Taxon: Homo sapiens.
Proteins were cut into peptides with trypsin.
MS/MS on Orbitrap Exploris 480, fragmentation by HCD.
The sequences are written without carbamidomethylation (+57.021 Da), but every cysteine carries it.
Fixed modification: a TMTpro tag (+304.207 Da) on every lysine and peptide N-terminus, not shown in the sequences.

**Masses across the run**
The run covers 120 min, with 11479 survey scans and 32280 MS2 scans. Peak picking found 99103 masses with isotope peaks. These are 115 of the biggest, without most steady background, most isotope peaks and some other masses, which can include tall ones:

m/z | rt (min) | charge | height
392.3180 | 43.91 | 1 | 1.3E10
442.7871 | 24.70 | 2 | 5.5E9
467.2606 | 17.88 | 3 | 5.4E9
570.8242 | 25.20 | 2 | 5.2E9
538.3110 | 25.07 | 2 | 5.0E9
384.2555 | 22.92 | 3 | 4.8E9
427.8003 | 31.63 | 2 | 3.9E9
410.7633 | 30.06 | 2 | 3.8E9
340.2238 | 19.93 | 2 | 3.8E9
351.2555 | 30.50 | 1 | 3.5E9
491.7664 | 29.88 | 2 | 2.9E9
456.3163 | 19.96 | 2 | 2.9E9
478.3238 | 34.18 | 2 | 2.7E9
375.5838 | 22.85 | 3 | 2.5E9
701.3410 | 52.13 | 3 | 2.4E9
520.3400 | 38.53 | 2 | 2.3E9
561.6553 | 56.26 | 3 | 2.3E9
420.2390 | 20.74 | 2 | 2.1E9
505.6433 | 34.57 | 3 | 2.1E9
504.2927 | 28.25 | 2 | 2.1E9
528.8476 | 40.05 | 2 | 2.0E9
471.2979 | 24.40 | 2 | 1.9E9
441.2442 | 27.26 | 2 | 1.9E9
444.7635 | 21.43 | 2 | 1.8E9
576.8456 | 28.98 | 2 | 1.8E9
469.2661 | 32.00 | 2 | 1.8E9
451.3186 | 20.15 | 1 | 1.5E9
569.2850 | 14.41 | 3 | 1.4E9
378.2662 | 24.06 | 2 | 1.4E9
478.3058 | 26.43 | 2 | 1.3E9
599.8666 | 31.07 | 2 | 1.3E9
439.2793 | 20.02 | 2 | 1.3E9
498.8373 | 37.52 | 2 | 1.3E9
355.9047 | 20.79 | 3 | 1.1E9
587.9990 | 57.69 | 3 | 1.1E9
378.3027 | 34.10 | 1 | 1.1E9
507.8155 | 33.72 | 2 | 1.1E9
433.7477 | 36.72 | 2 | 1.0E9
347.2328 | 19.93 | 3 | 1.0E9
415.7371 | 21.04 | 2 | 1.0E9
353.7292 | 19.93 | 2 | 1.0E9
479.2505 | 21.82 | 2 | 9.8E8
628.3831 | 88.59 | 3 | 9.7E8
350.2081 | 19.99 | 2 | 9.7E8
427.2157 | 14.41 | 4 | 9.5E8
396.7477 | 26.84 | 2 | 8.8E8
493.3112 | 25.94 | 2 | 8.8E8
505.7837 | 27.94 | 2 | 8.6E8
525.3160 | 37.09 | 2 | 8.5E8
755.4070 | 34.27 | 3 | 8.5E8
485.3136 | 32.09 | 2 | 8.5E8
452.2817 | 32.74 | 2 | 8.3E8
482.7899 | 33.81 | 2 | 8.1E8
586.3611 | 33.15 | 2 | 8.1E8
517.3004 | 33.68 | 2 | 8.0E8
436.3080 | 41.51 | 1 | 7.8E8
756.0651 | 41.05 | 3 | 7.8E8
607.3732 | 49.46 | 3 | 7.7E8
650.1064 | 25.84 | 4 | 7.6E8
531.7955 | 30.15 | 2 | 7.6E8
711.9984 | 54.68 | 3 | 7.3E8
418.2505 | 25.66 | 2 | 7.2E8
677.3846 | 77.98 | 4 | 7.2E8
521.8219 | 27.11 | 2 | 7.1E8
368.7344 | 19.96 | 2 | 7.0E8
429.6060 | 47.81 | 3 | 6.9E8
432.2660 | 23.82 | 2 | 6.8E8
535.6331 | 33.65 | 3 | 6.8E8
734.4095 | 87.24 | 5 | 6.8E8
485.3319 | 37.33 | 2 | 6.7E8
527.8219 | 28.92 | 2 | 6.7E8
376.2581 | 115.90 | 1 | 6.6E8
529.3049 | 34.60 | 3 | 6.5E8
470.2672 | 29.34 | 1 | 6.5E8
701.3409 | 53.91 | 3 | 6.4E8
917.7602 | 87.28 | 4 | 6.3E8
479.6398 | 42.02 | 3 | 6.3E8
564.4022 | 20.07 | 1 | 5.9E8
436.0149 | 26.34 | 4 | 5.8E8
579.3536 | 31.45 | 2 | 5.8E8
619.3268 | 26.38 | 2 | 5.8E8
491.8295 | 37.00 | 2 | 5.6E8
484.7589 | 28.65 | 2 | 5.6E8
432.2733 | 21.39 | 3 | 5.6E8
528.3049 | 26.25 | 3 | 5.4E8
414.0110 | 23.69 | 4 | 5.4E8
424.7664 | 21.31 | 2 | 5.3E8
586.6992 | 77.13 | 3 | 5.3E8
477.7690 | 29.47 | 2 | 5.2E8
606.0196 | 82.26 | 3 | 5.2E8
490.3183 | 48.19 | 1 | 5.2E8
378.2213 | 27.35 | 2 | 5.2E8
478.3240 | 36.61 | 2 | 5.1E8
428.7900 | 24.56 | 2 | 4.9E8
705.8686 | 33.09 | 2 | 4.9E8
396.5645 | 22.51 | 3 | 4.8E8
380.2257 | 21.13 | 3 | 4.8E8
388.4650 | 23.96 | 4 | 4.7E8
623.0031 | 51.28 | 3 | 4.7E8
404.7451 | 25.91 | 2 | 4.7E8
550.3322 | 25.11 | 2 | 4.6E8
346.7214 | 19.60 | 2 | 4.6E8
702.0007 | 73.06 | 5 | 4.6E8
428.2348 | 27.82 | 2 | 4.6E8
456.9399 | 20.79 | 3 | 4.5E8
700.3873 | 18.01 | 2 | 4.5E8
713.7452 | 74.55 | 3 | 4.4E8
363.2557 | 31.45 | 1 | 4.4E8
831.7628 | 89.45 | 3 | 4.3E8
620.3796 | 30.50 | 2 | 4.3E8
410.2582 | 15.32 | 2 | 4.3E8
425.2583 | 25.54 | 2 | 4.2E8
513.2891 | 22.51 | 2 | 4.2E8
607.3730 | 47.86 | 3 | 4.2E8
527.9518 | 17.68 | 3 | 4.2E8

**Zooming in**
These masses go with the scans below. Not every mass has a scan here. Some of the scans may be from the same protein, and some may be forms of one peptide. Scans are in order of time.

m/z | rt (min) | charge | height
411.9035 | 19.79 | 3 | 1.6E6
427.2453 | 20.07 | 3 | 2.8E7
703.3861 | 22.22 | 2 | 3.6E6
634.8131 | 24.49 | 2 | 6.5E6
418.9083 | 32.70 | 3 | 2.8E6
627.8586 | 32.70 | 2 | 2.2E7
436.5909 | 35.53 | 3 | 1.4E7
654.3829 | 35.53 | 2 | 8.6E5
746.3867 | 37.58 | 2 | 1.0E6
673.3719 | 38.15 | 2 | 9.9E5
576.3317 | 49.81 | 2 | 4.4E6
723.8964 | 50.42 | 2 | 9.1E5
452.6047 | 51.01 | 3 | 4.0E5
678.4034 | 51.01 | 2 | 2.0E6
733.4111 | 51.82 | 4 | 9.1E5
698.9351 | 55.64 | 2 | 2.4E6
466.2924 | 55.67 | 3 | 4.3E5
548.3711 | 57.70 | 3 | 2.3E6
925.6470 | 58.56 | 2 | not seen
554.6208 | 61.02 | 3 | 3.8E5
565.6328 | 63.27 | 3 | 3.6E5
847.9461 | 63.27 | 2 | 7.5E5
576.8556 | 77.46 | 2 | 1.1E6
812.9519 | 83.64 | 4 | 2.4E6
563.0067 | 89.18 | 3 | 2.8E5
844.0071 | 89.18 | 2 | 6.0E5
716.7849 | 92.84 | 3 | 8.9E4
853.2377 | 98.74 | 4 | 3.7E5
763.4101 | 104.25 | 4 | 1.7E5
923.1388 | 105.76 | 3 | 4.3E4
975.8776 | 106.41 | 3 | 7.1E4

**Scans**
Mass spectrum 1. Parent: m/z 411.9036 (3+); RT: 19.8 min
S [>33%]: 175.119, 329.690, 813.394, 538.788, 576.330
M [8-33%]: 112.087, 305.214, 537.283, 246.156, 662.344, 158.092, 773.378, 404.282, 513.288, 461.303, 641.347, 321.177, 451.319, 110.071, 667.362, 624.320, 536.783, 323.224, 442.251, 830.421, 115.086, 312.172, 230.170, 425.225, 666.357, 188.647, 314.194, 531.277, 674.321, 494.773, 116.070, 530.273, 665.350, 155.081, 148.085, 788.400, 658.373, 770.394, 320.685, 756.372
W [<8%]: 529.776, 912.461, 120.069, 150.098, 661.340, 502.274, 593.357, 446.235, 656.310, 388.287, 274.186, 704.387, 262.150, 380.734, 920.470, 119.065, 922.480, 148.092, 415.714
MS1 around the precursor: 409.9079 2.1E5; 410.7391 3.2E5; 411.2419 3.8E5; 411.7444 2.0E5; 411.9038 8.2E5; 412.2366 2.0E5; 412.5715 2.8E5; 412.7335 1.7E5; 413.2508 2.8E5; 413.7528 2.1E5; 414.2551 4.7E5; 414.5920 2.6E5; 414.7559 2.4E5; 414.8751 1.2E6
Peak annotations: {"y1": 175.119, "y5": 658.373, "y5^2": 329.690, "y7": 830.421, "y7^2": 415.714, "b1": 404.282, "b2": 461.303, "b3": 576.330, "b4": 704.387, "y1-NH3": 158.092, "y2-NH3": 314.194, "y3-NH3": 442.251, "y4-NH3": 513.288, "y5-NH3": 641.347, "y5-NH3^2": 321.177, "y6-NH3": 756.372, "y7-NH3": 813.394, "imm(R-NH3)": 112.087, "cleaved tag": 305.214}
Proposed peptides:
* VGDQAQRR (95%)

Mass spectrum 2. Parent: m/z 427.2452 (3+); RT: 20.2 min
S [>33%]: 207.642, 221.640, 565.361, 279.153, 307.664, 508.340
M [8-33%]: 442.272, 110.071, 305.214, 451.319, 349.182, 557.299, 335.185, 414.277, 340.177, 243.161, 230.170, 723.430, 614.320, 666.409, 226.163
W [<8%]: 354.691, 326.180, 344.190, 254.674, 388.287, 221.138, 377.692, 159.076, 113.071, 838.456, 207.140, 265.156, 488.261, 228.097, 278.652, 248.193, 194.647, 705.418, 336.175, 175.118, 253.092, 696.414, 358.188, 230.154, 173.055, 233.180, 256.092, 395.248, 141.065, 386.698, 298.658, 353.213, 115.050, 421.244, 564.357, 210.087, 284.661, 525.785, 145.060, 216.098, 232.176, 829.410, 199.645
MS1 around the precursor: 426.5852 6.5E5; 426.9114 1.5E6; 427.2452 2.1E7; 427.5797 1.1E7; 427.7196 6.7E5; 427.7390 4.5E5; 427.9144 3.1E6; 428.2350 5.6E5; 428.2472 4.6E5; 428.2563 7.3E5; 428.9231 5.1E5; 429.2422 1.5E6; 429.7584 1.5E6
Peak annotations: {"y1": 451.319, "y1^2": 226.163, "y2": 508.340, "y2^2": 254.674, "y3": 565.361, "y6": 838.456, "b1": 442.272, "b1^2": 221.640, "b4^2": 358.188, "b5^2": 386.698, "b6": 829.410, "b4-H2O^2": 349.182, "b5-H2O^2": 377.692, "a1": 414.277, "parent-H2O^3": 421.244, "GG internal": 115.050, "SG internal": 145.060, "imm(H)": 110.071, "cleaved tag": 305.214}
Proposed peptides:
* HESGGGK (65%)
* EHSGGGK (5%)
* something else (30%)

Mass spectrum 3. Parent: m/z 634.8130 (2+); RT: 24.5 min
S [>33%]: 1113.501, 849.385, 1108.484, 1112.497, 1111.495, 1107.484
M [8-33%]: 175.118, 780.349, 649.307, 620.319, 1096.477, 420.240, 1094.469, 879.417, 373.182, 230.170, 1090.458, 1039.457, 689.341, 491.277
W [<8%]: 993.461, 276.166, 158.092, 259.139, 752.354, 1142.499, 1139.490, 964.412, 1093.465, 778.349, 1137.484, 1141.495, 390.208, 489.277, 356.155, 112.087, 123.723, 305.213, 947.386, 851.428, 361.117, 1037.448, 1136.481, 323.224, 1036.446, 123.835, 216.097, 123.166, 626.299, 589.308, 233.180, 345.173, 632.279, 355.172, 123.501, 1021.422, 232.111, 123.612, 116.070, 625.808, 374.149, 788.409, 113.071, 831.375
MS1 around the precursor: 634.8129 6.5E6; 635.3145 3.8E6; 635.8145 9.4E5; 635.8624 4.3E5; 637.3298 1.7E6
Peak annotations: {"y1": 175.118, "y2": 276.166, "y3": 390.208, "y4": 489.277, "y5": 649.307, "y6": 778.349, "y7": 849.385, "b1": 420.240, "b2": 491.277, "b3": 620.319, "b4": 780.349, "b5": 879.417, "b6": 993.461, "y1-NH3": 158.092, "y2-NH3": 259.139, "y3-NH3": 373.182, "y5-NH3": 632.279, "y7-H2O": 831.375, "a4": 752.354, "a5": 851.428, "parent-H2O^2": 625.808, "parent-NH3^2": 626.299, "AEC internal": 361.117, "CVN internal": 374.149, "imm(R-NH3)": 112.087, "cleaved tag": 305.213}
Proposed peptides:
* DAECVNTR (99%)

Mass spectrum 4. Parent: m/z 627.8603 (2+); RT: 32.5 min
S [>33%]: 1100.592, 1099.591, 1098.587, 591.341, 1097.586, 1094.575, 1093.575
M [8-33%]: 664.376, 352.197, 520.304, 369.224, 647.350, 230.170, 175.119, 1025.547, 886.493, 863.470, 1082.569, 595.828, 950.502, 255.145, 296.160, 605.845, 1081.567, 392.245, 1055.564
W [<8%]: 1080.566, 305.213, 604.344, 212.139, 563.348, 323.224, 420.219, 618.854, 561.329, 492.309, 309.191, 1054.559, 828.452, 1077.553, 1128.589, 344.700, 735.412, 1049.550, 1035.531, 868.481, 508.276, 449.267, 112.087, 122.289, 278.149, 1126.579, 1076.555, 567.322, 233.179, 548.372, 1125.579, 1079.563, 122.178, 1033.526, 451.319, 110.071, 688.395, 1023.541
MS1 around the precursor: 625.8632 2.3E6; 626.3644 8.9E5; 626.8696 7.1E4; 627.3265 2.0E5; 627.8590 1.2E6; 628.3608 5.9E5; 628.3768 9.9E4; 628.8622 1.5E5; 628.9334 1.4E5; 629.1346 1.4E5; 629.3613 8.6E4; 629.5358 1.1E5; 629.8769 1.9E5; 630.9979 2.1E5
Peak annotations: {"y1": 175.119, "y3": 369.224, "y5": 567.322, "y6": 664.376, "y7": 735.412, "y9": 863.470, "b1": 392.245, "b2": 449.267, "b3": 520.304, "b4": 591.341, "b5": 688.395, "b7": 886.493, "y2-NH3": 255.145, "y3-NH3": 352.197, "y6-NH3": 647.350, "b7-H2O": 868.481, "a3": 492.309, "a4": 563.348, "parent-H2O^2": 618.854, "PPT-H2O internal": 278.149, "PPT internal": 296.160, "imm(R-NH3)": 112.087, "cleaved tag": 305.213}
Proposed peptides:
* SGAAPPTPPR (99%)

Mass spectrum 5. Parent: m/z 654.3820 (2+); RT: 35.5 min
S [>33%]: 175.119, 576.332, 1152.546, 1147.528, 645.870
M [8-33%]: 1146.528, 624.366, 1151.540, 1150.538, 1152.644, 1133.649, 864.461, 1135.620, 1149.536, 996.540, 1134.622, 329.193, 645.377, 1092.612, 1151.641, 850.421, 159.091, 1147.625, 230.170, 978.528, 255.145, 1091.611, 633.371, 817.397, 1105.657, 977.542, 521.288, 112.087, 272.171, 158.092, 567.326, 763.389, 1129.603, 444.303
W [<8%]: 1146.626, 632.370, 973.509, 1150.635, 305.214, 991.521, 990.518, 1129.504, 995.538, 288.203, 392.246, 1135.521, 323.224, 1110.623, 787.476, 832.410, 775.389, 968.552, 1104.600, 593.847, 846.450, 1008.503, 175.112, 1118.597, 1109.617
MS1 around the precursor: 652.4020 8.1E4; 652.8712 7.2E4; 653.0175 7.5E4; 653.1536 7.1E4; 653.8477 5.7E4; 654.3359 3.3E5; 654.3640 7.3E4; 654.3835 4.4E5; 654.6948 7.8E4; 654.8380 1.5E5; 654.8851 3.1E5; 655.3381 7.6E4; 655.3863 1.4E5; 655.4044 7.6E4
Peak annotations: {"y1": 175.119, "y3": 444.303, "y6": 787.476, "b1": 392.246, "b2": 521.288, "b5": 864.461, "b6": 977.542, "b7": 1133.649, "b7^2": 567.326, "y1-NH3": 158.092, "b5-H2O": 846.450, "a7": 1105.657, "parent-H2O^2": 645.377, "parent-NH3^2": 645.870, "imm(R-NH3)": 112.087, "cleaved tag": 305.214}
Proposed peptides:
* SEITELRR (85%)
* something else (15%)

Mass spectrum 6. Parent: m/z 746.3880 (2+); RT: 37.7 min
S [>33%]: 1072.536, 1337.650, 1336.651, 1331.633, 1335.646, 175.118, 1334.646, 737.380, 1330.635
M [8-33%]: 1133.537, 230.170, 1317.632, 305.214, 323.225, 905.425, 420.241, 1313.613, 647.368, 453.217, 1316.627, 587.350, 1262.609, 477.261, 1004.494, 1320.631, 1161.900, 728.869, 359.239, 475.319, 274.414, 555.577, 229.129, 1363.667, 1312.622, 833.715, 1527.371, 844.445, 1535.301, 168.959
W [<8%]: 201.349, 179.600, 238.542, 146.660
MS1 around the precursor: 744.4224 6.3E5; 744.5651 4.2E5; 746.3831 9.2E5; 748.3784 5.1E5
Peak annotations: {"y1": 175.118, "y3": 359.239, "y5": 587.350, "y7": 844.445, "y10": 1072.536, "b1": 420.241, "b2": 477.261, "b6": 905.425, "b7": 1004.494, "b8": 1133.537, "y2-NH3": 229.129, "parent-H2O^2": 737.380, "cleaved tag": 305.214}
Proposed peptides:
* DGGNQEVEIAR (99%)

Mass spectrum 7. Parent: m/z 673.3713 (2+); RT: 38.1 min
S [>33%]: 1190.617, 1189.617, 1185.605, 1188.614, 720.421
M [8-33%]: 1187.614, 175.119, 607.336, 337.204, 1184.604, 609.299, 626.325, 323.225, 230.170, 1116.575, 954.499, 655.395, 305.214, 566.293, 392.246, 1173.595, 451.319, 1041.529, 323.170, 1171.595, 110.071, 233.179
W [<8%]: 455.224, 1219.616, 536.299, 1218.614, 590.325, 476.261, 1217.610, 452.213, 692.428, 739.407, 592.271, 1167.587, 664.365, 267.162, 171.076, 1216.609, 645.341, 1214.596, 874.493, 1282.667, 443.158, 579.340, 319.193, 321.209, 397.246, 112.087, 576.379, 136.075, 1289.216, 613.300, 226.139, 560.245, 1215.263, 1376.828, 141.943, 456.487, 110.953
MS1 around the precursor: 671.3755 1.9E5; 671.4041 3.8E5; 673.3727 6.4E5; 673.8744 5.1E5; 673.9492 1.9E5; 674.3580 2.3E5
Peak annotations: {"y1": 175.119, "y6": 626.325, "y7": 739.407, "y10": 954.499, "b1": 392.246, "b3": 536.299, "b4": 607.336, "b5": 720.421, "b7": 874.493, "y4-NH3": 455.224, "y6-NH3": 609.299, "a4": 579.340, "a5": 692.428, "parent-H2O^2": 664.365, "PGPA internal": 323.170, "PGPAE internal": 452.213, "imm(R-NH3)": 112.087, "cleaved tag": 305.214}
Proposed peptides:
* SSGALPGPAER (99%)

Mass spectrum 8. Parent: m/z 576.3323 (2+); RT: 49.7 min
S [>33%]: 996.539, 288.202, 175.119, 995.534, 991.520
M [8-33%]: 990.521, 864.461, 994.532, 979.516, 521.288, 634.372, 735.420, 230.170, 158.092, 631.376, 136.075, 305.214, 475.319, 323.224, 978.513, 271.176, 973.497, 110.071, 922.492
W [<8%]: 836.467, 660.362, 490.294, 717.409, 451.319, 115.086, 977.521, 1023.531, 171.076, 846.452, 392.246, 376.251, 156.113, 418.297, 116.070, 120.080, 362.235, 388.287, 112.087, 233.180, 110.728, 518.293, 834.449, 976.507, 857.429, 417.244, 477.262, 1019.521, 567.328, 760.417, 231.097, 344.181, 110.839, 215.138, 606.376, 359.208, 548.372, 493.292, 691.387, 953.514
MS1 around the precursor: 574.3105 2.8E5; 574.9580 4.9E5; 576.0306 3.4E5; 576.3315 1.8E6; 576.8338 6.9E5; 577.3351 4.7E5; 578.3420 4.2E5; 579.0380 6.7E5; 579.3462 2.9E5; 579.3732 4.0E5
Compared with scan 5, this peptide measures about 156.10 Da lighter. Shared peaks include that scan's b1, b2, b5 and y1. Shifted by that mass: that scan's y3 to 288.202 (y2 here), y6 to 631.376 (y5 here).
Peak annotations: {"y1": 175.119, "y2": 288.202, "y3": 417.244, "y4": 518.293, "y5": 631.376, "y6": 760.417, "b1": 392.246, "b2": 521.288, "b3": 634.372, "b4": 735.420, "b5": 864.461, "y1-NH3": 158.092, "y2-NH3": 271.176, "b4-H2O": 717.409, "b5-H2O": 846.452, "a2": 493.292, "a3": 606.376, "a5": 836.467, "parent-H2O^2": 567.328, "EIT internal": 344.181, "imm(R-NH3)": 112.087, "cleaved tag": 305.214}
Proposed peptides:
* SEITELR (98%)

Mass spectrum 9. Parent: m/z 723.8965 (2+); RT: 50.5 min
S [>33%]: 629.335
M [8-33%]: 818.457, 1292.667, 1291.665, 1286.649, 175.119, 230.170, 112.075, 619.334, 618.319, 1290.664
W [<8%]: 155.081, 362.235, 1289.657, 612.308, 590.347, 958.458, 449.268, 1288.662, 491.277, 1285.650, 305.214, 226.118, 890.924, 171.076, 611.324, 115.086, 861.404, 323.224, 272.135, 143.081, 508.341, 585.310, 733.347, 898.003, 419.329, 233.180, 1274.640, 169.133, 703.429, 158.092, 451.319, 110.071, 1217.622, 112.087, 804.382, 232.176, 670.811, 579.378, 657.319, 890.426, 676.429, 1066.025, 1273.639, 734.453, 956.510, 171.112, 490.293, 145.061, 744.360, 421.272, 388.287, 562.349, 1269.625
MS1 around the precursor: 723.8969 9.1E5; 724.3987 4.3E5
Peak annotations: {"y1": 175.119, "y6": 629.335, "y7": 744.360, "y9": 956.510, "b1": 362.235, "b2": 491.277, "b3": 590.347, "b4": 703.429, "b5": 818.457, "y1-NH3": 158.092, "y2-NH3": 272.135, "y6-H2O": 611.324, "y6-NH3": 612.308, "a3": 562.349, "AA-CO internal": 115.086, "AA internal": 143.081, "imm(R-NH3)": 112.087, "cleaved tag": 305.214}
Proposed peptides:
* GEVLDPTAANR (99%)

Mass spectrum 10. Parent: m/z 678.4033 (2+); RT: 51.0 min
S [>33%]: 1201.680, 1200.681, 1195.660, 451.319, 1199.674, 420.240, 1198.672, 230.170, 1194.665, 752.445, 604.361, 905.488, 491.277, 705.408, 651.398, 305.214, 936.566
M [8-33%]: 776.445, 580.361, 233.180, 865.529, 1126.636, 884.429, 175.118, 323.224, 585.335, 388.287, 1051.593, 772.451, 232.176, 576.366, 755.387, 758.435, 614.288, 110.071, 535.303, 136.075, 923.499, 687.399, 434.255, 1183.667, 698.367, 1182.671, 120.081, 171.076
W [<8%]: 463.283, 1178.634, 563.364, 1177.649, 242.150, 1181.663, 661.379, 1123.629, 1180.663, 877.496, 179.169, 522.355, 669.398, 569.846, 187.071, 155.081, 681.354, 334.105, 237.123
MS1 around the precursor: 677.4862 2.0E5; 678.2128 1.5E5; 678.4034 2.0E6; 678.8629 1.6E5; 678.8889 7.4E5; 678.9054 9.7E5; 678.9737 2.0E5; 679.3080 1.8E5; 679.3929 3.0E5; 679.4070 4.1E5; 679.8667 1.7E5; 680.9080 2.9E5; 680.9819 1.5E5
Peak annotations: {"y1": 451.319, "y2": 580.361, "y3": 651.398, "y4": 752.445, "y5": 865.529, "y6": 936.566, "b1": 420.240, "b2": 491.277, "b3": 604.361, "b4": 705.408, "b5": 776.445, "b6": 905.488, "b4-H2O": 687.399, "b5-H2O": 758.435, "a2": 463.283, "a3": 576.366, "a6": 877.496, "parent-H2O^2": 669.398, "cleaved tag": 305.214}
Proposed peptides:
* DALTAEK (99%)

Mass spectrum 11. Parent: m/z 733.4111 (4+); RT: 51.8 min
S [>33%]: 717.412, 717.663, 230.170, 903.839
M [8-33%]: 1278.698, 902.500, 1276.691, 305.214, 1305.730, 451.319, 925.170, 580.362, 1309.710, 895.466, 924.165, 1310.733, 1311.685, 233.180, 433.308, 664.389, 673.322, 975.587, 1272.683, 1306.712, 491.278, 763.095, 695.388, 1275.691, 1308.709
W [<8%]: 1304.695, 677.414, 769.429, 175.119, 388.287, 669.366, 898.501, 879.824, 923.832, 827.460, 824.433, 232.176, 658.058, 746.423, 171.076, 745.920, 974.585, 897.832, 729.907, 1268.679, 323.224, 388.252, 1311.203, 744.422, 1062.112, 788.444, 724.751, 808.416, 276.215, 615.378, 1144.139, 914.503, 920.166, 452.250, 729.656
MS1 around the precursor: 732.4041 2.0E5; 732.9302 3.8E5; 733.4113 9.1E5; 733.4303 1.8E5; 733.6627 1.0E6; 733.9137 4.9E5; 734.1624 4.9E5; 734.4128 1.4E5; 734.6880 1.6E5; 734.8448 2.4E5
Peak annotations: {"y1": 451.319, "y2": 580.362, "y3": 695.388, "y4": 824.433, "y5": 895.466, "y6^2": 664.389, "y7^2": 745.920, "y10^2": 1062.112, "b1": 452.250, "b4": 808.416, "y1-H2O": 433.308, "y6-NH3": 1310.733, "b3-CH4SO": 615.378, "b4-CH4SO": 744.422, "parent-CH4SO^4": 717.412, "cleaved tag": 305.214, "parent-CH4SO^4 M+1": 717.663, "y7^2 M+1": 746.423}
Proposed peptides:
* M(ox)VQEAEKYKAEDEK (90%)

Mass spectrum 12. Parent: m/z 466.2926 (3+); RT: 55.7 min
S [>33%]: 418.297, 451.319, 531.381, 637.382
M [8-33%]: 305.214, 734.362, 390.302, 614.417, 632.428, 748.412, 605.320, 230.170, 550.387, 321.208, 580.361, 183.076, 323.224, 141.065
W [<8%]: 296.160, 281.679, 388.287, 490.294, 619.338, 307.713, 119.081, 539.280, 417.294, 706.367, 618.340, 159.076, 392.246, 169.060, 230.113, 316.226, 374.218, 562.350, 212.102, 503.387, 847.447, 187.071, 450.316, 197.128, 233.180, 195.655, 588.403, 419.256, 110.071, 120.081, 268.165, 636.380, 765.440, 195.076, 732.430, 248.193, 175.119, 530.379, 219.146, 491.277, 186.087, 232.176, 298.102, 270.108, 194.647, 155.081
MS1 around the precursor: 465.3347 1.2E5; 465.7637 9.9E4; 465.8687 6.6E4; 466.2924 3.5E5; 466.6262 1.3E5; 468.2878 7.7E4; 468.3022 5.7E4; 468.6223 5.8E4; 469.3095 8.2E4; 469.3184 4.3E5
Peak annotations: {"y1": 451.319, "y2": 580.361, "y3": 637.382, "y4": 765.440, "y6^2": 490.294, "b1": 418.297, "b2": 531.381, "b3": 632.428, "y2-H2O": 562.350, "y2-H2O^2": 281.679, "y4-NH3": 748.412, "y4-H2O^2": 374.218, "b3-H2O": 614.417, "a1": 390.302, "a2": 503.387, "GE-CO internal": 159.076, "GE-H2O internal": 169.060, "QG internal": 186.087, "GE internal": 187.071, "TQ-H2O internal": 212.102, "TQ internal": 230.113, "cleaved tag": 305.214}
Proposed peptides:
* IITQGEK (99%)

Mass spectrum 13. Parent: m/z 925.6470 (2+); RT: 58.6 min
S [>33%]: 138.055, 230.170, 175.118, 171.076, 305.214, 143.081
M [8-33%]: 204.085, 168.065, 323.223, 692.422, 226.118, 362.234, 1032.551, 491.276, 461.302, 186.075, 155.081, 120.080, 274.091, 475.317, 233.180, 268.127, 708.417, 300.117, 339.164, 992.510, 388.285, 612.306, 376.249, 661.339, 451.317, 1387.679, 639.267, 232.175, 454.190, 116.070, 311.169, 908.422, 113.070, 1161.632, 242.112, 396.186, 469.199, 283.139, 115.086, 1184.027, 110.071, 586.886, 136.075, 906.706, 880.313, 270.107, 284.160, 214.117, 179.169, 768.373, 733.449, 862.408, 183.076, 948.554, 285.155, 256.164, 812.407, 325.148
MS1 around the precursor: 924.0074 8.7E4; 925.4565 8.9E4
Peak annotations: nothing assigned
Proposed peptides: no peptide assigned

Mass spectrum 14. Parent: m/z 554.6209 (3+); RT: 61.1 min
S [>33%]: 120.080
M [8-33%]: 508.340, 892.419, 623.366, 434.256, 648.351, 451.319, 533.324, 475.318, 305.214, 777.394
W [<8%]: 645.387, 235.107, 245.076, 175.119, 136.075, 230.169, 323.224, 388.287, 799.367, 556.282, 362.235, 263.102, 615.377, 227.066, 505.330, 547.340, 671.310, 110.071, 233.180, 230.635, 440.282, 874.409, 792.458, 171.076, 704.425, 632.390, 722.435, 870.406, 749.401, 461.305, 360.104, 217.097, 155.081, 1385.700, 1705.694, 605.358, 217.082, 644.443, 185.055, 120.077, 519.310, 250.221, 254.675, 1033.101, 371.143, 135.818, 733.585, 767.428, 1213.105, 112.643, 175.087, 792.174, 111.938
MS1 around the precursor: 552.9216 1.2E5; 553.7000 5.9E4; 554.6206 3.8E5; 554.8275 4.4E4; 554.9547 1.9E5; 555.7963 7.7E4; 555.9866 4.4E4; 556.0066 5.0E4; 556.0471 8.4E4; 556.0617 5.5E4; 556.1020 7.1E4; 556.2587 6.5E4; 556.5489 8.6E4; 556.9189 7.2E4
Peak annotations: {"y1": 451.319, "y2": 508.340, "y2^2": 254.675, "y3": 623.366, "b1": 434.256, "b2": 533.324, "b3": 648.351, "b4": 777.394, "b5": 892.419, "y3-H2O": 605.358, "b5-H2O": 874.409, "a2": 505.330, "a4": 749.401, "DE-CO internal": 217.082, "DE-H2O internal": 227.066, "DF-CO internal": 235.107, "DE internal": 245.076, "DF internal": 263.102, "DED internal": 360.104, "imm(F)": 120.080, "cleaved tag": 305.214}
Proposed peptides:
* EVDEDFDGK (99%)

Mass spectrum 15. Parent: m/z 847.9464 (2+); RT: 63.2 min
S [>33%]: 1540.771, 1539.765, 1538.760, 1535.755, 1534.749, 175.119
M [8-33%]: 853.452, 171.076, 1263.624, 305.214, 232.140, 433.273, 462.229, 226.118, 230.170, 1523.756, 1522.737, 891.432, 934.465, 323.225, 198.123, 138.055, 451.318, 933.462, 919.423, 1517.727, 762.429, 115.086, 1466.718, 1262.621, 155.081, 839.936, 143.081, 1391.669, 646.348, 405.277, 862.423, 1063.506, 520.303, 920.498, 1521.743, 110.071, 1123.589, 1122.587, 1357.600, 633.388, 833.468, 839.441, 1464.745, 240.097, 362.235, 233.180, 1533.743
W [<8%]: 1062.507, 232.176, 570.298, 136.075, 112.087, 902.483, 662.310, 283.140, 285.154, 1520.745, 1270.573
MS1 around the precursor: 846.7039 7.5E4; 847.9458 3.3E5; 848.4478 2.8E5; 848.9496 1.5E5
Peak annotations: {"y1": 175.119, "y2": 232.140, "y4": 462.229, "y6": 662.310, "y8": 862.423, "y9": 933.462, "y10": 1062.507, "y12": 1262.621, "b1": 433.273, "b2": 520.303, "b3": 633.388, "b4": 762.429, "b5": 833.468, "b6": 920.498, "b6-H2O": 902.483, "a1": 405.277, "imm(R-NH3)": 112.087, "cleaved tag": 305.214, "y9 M+1": 934.465}
Proposed peptides:
* QSLEASLAETEGR (99%)

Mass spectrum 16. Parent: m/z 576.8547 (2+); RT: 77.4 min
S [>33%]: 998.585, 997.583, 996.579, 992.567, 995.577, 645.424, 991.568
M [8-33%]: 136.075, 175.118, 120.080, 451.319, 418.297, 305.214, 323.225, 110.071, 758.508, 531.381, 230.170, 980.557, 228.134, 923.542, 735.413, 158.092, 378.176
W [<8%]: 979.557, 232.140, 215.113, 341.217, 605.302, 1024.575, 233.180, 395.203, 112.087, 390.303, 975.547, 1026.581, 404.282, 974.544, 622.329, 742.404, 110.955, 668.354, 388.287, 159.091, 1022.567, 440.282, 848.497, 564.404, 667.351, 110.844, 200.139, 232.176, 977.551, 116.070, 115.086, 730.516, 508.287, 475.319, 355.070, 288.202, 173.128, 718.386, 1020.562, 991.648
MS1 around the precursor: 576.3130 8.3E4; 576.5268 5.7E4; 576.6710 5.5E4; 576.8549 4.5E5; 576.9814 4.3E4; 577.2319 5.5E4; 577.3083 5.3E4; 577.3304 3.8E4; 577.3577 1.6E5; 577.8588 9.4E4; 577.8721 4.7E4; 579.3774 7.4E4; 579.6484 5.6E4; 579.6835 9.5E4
Peak annotations: {"y1": 175.118, "y2": 232.140, "y3": 395.203, "y4": 508.287, "y5": 622.329, "y6": 735.413, "b1": 418.297, "b2": 531.381, "b3": 645.424, "b4": 758.508, "y1-NH3": 158.092, "y2-NH3": 215.113, "y3-NH3": 378.176, "y5-NH3": 605.302, "y6-NH3": 718.386, "a1": 390.303, "a4": 730.516, "LNI internal": 341.217, "imm(R-NH3)": 112.087, "imm(Y)": 136.075, "cleaved tag": 305.214}
Proposed peptides:
* LLNIYGR (99%)

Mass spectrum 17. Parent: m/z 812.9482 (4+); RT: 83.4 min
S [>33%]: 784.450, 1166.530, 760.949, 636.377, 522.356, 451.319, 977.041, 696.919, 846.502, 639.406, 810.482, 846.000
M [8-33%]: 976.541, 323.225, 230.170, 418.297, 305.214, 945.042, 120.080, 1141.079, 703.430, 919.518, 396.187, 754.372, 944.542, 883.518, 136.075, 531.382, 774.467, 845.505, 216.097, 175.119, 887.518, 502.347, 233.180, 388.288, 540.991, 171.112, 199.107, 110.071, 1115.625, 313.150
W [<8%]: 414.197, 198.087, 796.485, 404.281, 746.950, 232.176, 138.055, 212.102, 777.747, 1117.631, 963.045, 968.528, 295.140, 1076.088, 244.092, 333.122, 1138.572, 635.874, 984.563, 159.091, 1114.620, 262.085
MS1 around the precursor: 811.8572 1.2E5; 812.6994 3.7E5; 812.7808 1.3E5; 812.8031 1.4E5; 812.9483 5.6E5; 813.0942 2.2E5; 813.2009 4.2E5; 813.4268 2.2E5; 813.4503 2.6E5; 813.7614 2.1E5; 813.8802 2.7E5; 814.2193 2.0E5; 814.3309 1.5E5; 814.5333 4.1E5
Peak annotations: {"y1": 451.319, "y2": 522.356, "y4": 784.450, "y5": 883.518, "y6": 984.563, "b1": 418.297, "b2": 531.382, "b4": 703.430, "b5": 774.467, "b6": 845.505, "b7^2": 639.406, "b8^2": 696.919, "b9^2": 760.949, "b10^2": 810.482, "b11^2": 846.000, "b12^2": 919.518, "b13^2": 976.541, "IG internal": 171.112, "TN-H2O internal": 198.087, "PT internal": 199.107, "NP internal": 212.102, "TN internal": 216.097, "N(deam)Q internal": 244.092, "M(ox)N internal": 262.085, "NPT-H2O internal": 295.140, "NPT internal": 313.150, "AM(ox)N internal": 333.122, "N(deam)QVA internal": 414.197, "imm(F)": 120.080, "cleaved tag": 305.214, "b11^2 M+1": 846.502, "b13^2 M+1": 977.041}
Proposed peptides:
* LIGDAAKN(deam)QVAM(ox)NPTNTVFDAK isolated at M+1 (80%)
* something else (20%)

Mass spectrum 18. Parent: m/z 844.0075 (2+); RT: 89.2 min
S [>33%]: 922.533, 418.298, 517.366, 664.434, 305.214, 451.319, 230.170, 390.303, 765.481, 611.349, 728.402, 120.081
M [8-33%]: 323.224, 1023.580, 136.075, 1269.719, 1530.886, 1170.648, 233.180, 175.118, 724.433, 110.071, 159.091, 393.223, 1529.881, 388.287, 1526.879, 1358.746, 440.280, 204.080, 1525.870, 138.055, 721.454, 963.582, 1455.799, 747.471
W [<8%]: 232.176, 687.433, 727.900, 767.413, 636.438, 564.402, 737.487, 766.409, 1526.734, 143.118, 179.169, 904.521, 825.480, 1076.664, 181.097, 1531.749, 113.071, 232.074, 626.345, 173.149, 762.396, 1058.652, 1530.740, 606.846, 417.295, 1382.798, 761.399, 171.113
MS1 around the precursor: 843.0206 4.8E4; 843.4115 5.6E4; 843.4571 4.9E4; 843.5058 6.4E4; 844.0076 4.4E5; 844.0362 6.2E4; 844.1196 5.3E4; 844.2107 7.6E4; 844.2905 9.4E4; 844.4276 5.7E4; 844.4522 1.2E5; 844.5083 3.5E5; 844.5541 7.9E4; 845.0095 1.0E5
Peak annotations: {"y1": 451.319, "y2": 611.349, "y3": 724.433, "y4": 825.480, "y5": 922.533, "y6": 1023.580, "y7": 1170.648, "y8": 1269.719, "b1": 418.298, "b2": 517.366, "b3": 664.434, "b4": 765.481, "b6": 963.582, "b7": 1076.664, "y5-H2O": 904.521, "b4-H2O": 747.471, "b7-H2O": 1058.652, "a1": 390.303, "a3": 636.438, "a4": 737.487, "imm(F)": 120.081, "cleaved tag": 305.214}
Proposed peptides:
* IVFTPTICK (99%)

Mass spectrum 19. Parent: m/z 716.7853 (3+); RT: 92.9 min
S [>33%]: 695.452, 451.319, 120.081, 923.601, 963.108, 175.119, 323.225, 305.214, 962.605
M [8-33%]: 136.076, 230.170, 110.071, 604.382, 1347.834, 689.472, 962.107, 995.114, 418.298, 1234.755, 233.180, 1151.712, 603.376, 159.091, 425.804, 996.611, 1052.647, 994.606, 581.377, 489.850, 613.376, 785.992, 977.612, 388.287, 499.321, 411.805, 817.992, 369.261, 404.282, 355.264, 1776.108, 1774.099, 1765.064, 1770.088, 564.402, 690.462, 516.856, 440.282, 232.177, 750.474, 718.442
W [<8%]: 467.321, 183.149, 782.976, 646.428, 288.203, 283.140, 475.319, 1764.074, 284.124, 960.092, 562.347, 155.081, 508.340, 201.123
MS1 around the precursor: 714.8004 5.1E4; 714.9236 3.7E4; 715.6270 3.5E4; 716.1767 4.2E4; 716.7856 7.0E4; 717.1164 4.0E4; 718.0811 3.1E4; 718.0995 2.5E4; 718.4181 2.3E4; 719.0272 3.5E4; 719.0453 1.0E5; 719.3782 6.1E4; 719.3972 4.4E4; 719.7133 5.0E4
Peak annotations: {"y1": 175.119, "y2": 288.203, "y8": 923.601, "y9": 1052.647, "y10": 1151.712, "b1^2": 369.261, "b2^2": 425.804, "b3^2": 499.321, "b5^2": 613.376, "b7^2": 718.442, "b9^2": 817.992, "y11-CH4SO": 1234.755, "y12-CH4SO": 1347.834, "parent-CH4SO^3": 695.452, "cleaved tag": 305.214}
Proposed peptides:
* KLM(ox)VEPLQAILIR (99%)

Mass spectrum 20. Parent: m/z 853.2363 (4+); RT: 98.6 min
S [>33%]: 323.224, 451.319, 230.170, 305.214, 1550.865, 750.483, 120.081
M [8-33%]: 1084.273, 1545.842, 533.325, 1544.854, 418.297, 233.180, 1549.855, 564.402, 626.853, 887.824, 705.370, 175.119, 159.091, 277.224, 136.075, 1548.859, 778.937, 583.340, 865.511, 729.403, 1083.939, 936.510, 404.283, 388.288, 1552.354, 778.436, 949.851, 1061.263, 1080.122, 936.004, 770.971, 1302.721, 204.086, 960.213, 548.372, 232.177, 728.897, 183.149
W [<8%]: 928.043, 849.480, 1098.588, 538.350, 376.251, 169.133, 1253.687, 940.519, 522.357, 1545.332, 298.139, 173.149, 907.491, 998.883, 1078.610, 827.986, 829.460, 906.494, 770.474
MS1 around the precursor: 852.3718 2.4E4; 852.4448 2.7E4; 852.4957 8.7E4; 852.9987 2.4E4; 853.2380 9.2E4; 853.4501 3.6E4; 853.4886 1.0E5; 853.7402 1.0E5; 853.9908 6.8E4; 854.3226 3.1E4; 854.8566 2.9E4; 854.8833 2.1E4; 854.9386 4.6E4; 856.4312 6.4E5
Peak annotations: {"y1": 451.319, "y2": 564.402, "y3": 750.483, "y4": 865.511, "y7^2": 770.474, "y8^2": 827.986, "y10^2": 928.043, "b1": 418.297, "b2": 533.325, "b4": 705.370, "b6^2": 626.853, "b8^2": 728.897, "b9^2": 778.436, "b12^2": 936.004, "imm(F)": 120.081, "imm(W)": 159.091, "cleaved tag": 305.214, "b8^2 M+1": 729.403, "y7^2 M+1": 770.971, "b9^2 M+1": 778.937, "b12^2 M+1": 936.510}
Proposed peptides:
* IDGDKDGFVTVDELKDWIK (99%)

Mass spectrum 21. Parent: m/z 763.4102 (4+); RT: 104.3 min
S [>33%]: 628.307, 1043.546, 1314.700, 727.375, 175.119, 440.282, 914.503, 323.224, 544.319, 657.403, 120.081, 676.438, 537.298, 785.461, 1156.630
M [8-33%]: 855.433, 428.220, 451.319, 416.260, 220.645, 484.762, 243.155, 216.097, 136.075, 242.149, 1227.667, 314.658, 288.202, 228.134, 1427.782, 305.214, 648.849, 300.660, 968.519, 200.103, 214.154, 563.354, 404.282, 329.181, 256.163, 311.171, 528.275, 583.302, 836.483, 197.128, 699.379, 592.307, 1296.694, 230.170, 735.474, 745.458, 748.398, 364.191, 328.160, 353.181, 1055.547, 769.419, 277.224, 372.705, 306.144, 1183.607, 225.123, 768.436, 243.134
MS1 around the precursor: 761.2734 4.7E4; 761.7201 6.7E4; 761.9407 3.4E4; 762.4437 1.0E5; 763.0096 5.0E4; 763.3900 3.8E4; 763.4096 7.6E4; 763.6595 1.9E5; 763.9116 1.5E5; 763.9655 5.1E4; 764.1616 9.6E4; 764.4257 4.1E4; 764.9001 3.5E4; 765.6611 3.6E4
Peak annotations: {"y1": 175.119, "y2": 288.202, "y3": 416.260, "y4": 544.319, "y5": 657.403, "y6": 785.461, "y7": 914.503, "y8": 1043.546, "y9": 1156.630, "y10": 1227.667, "y11": 1314.700, "y12": 1427.782, "b2": 628.307, "b3": 727.375, "b4": 855.433, "b5": 968.519, "b6": 1055.547, "b7": 1183.607, "b8": 1296.694, "y6-NH3": 768.436, "y11-H2O^2": 648.849, "y13-H2O^2": 769.419, "a1": 440.282, "a3": 699.379, "QA internal": 200.103, "QL-CO internal": 214.154, "SQ internal": 216.097, "LE-H2O internal": 225.123, "VQ internal": 228.134, "QL internal": 242.149, "LE internal": 243.134, "QLS-H2O internal": 311.171, "QAQ internal": 328.160, "QLS internal": 329.181, "imm(Y)": 136.075, "cleaved tag": 305.214}
Proposed peptides:
* YCVQLSQIQAQISALEEQLQQIR (99%)

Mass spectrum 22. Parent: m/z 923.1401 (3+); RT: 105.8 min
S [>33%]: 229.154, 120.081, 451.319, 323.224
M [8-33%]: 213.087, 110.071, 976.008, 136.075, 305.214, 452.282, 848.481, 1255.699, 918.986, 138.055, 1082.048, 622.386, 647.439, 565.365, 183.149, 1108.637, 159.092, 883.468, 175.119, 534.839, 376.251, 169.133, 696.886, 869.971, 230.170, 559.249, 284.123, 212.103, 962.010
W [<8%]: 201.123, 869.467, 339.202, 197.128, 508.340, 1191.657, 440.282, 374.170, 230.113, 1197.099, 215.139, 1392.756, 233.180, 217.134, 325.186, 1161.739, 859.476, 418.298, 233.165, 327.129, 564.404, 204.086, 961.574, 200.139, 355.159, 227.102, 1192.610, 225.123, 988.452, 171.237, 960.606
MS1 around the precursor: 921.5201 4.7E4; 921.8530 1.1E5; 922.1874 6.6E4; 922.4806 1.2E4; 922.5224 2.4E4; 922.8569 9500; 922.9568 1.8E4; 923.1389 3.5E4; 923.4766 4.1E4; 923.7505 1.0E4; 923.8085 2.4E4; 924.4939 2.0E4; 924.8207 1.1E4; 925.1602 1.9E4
Peak annotations: {"y2": 229.154, "b1": 452.282, "b2": 565.365, "b3": 622.386, "b5": 848.481, "b6": 961.574, "b7": 1108.637, "b8": 1255.699, "b9": 1392.756, "b9^2": 696.886, "b12^2": 883.468, "b13^2": 918.986, "b14^2": 976.008, "b16^2": 1082.048, "y3-H2O": 339.202, "b18-H2O^2": 1197.099, "NP internal": 212.103, "PD internal": 213.087, "PE internal": 227.102, "TQ internal": 230.113, "GPE internal": 284.123, "NPD internal": 327.129, "PEF internal": 374.170, "PEFAN internal": 559.249, "imm(H)": 110.071, "imm(F)": 120.081, "cleaved tag": 305.214}
Proposed peptides:
* FLGPEIFFHPEFANPDFTQPI (99%)

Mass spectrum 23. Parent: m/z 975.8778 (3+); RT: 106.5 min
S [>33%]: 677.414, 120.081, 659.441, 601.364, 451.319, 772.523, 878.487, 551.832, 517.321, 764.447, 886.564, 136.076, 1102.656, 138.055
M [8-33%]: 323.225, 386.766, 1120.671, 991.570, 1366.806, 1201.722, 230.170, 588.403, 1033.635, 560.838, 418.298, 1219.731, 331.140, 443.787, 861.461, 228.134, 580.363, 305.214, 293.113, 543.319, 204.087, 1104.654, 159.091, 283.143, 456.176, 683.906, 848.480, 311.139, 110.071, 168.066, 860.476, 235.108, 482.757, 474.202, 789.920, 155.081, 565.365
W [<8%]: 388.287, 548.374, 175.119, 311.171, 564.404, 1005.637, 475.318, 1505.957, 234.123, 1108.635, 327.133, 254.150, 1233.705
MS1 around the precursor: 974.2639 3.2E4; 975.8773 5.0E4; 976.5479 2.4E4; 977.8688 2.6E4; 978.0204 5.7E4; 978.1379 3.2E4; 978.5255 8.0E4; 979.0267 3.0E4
Peak annotations: {"y1": 451.319, "y2": 580.363, "y3": 677.414, "y4": 764.447, "y5": 878.487, "y6": 991.570, "y7": 1104.654, "y8": 1233.705, "b1": 418.298, "b2": 475.318, "b3": 588.403, "b4": 659.441, "b5": 772.523, "b6": 886.564, "b7": 1033.635, "b8": 1120.671, "b9": 1219.731, "b10": 1366.806, "y5-H2O": 860.476, "y5-NH3": 861.461, "b8-H2O": 1102.656, "b9-H2O": 1201.722, "a7": 1005.637, "LN internal": 228.134, "FS internal": 235.108, "FY-CO internal": 283.143, "YE internal": 293.113, "FY internal": 311.139, "YY internal": 327.133, "YYE internal": 456.176, "FYY internal": 474.202, "imm(F)": 120.081, "imm(Y)": 136.076, "cleaved tag": 305.214}
Proposed peptides:
* LGLALNFSVFYYEILNSPEK (99%)

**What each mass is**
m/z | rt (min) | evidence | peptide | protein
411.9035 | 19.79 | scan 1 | VGDQAQRR | ACTR3
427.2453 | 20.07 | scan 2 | HESGGGK (uncertain) | -
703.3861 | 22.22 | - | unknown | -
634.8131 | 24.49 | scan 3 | DAECVNTR | LTBP2
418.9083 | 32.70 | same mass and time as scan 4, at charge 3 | SGAAPPTPPR | LTBP2
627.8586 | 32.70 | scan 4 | SGAAPPTPPR | LTBP2
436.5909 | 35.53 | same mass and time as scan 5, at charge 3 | SEITELRR | KRT10 (or a close relative), a contaminant
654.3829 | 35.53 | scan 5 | SEITELRR | KRT10 (or a close relative), a contaminant
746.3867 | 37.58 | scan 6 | DGGNQEVEIAR | PRKAR2A
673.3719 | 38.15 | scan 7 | SSGALPGPAER | LTBP2
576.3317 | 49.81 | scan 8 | SEITELR | KRT10 (or a close relative), a contaminant
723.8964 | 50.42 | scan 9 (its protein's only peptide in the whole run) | GEVLDPTAANR | RUSF1 (rests on one peptide)
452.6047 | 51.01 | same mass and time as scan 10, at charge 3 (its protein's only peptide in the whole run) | DALTAEK | CACYBP (rests on one peptide)
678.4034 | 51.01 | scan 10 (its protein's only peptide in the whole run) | DALTAEK | CACYBP (rests on one peptide)
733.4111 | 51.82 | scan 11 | M(ox)VQEAEKYKAEDEK | HSPA8
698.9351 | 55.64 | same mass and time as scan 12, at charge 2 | IITQGEK | PRKAR2A
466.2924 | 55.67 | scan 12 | IITQGEK | PRKAR2A
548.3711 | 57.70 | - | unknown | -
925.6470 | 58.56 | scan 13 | unknown | -
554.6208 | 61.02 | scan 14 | EVDEDFDGK | EFHD1
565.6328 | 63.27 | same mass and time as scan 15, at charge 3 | QSLEASLAETEGR | KRT10 (or a close relative), a contaminant
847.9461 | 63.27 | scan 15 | QSLEASLAETEGR | KRT10 (or a close relative), a contaminant
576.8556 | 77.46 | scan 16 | LLNIYGR | MYO1D
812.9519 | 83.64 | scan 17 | LIGDAAKN(deam)QVAM(ox)NPTNTVFDAK isolated at M+1 (uncertain) | HSPA8, if the peptide is right
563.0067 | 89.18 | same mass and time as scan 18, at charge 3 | IVFTPTICK | LTBP2
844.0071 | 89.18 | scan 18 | IVFTPTICK | LTBP2
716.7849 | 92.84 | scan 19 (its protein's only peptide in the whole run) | KLM(ox)VEPLQAILIR | CUL2 (rests on one peptide)
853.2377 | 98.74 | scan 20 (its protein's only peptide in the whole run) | IDGDKDGFVTVDELKDWIK | CALU (rests on one peptide)
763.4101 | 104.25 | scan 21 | YCVQLSQIQAQISALEEQLQQIR | KRT10 (or a close relative), a contaminant
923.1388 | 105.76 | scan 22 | FLGPEIFFHPEFANPDFTQPI | ACTR3
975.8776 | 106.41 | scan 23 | LGLALNFSVFYYEILNSPEK | YWHAZ (or a close relative)

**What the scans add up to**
- Scans 1 and 22: 2 peptides of Actin-related protein 3 (ACTR3, P61158). These scans cover residues 43-50 and 276-296 of its 418 residues.
- Scans 3, 4, 7 and 18: 4 peptides of Latent-transforming growth factor beta-binding protein 2 (LTBP2, Q14767). These scans cover residues 151-160, 353-361, 634-641 and 760-770 of its 1821 residues.
- Scans 5, 8, 15 and 21: 4 peptides of Keratin, type I cytoskeletal 10 (KRT10, P13645), a common contaminant. These scans cover residues 363-370 and 387-422 of its 584 residues. 1 of the peptides could also come from a close relative.
- Scans 6 and 12: 2 peptides of cAMP-dependent protein kinase type II-alpha regulatory subunit (PRKAR2A, P13861). These scans cover residues 288-294 and 319-329 of its 404 residues.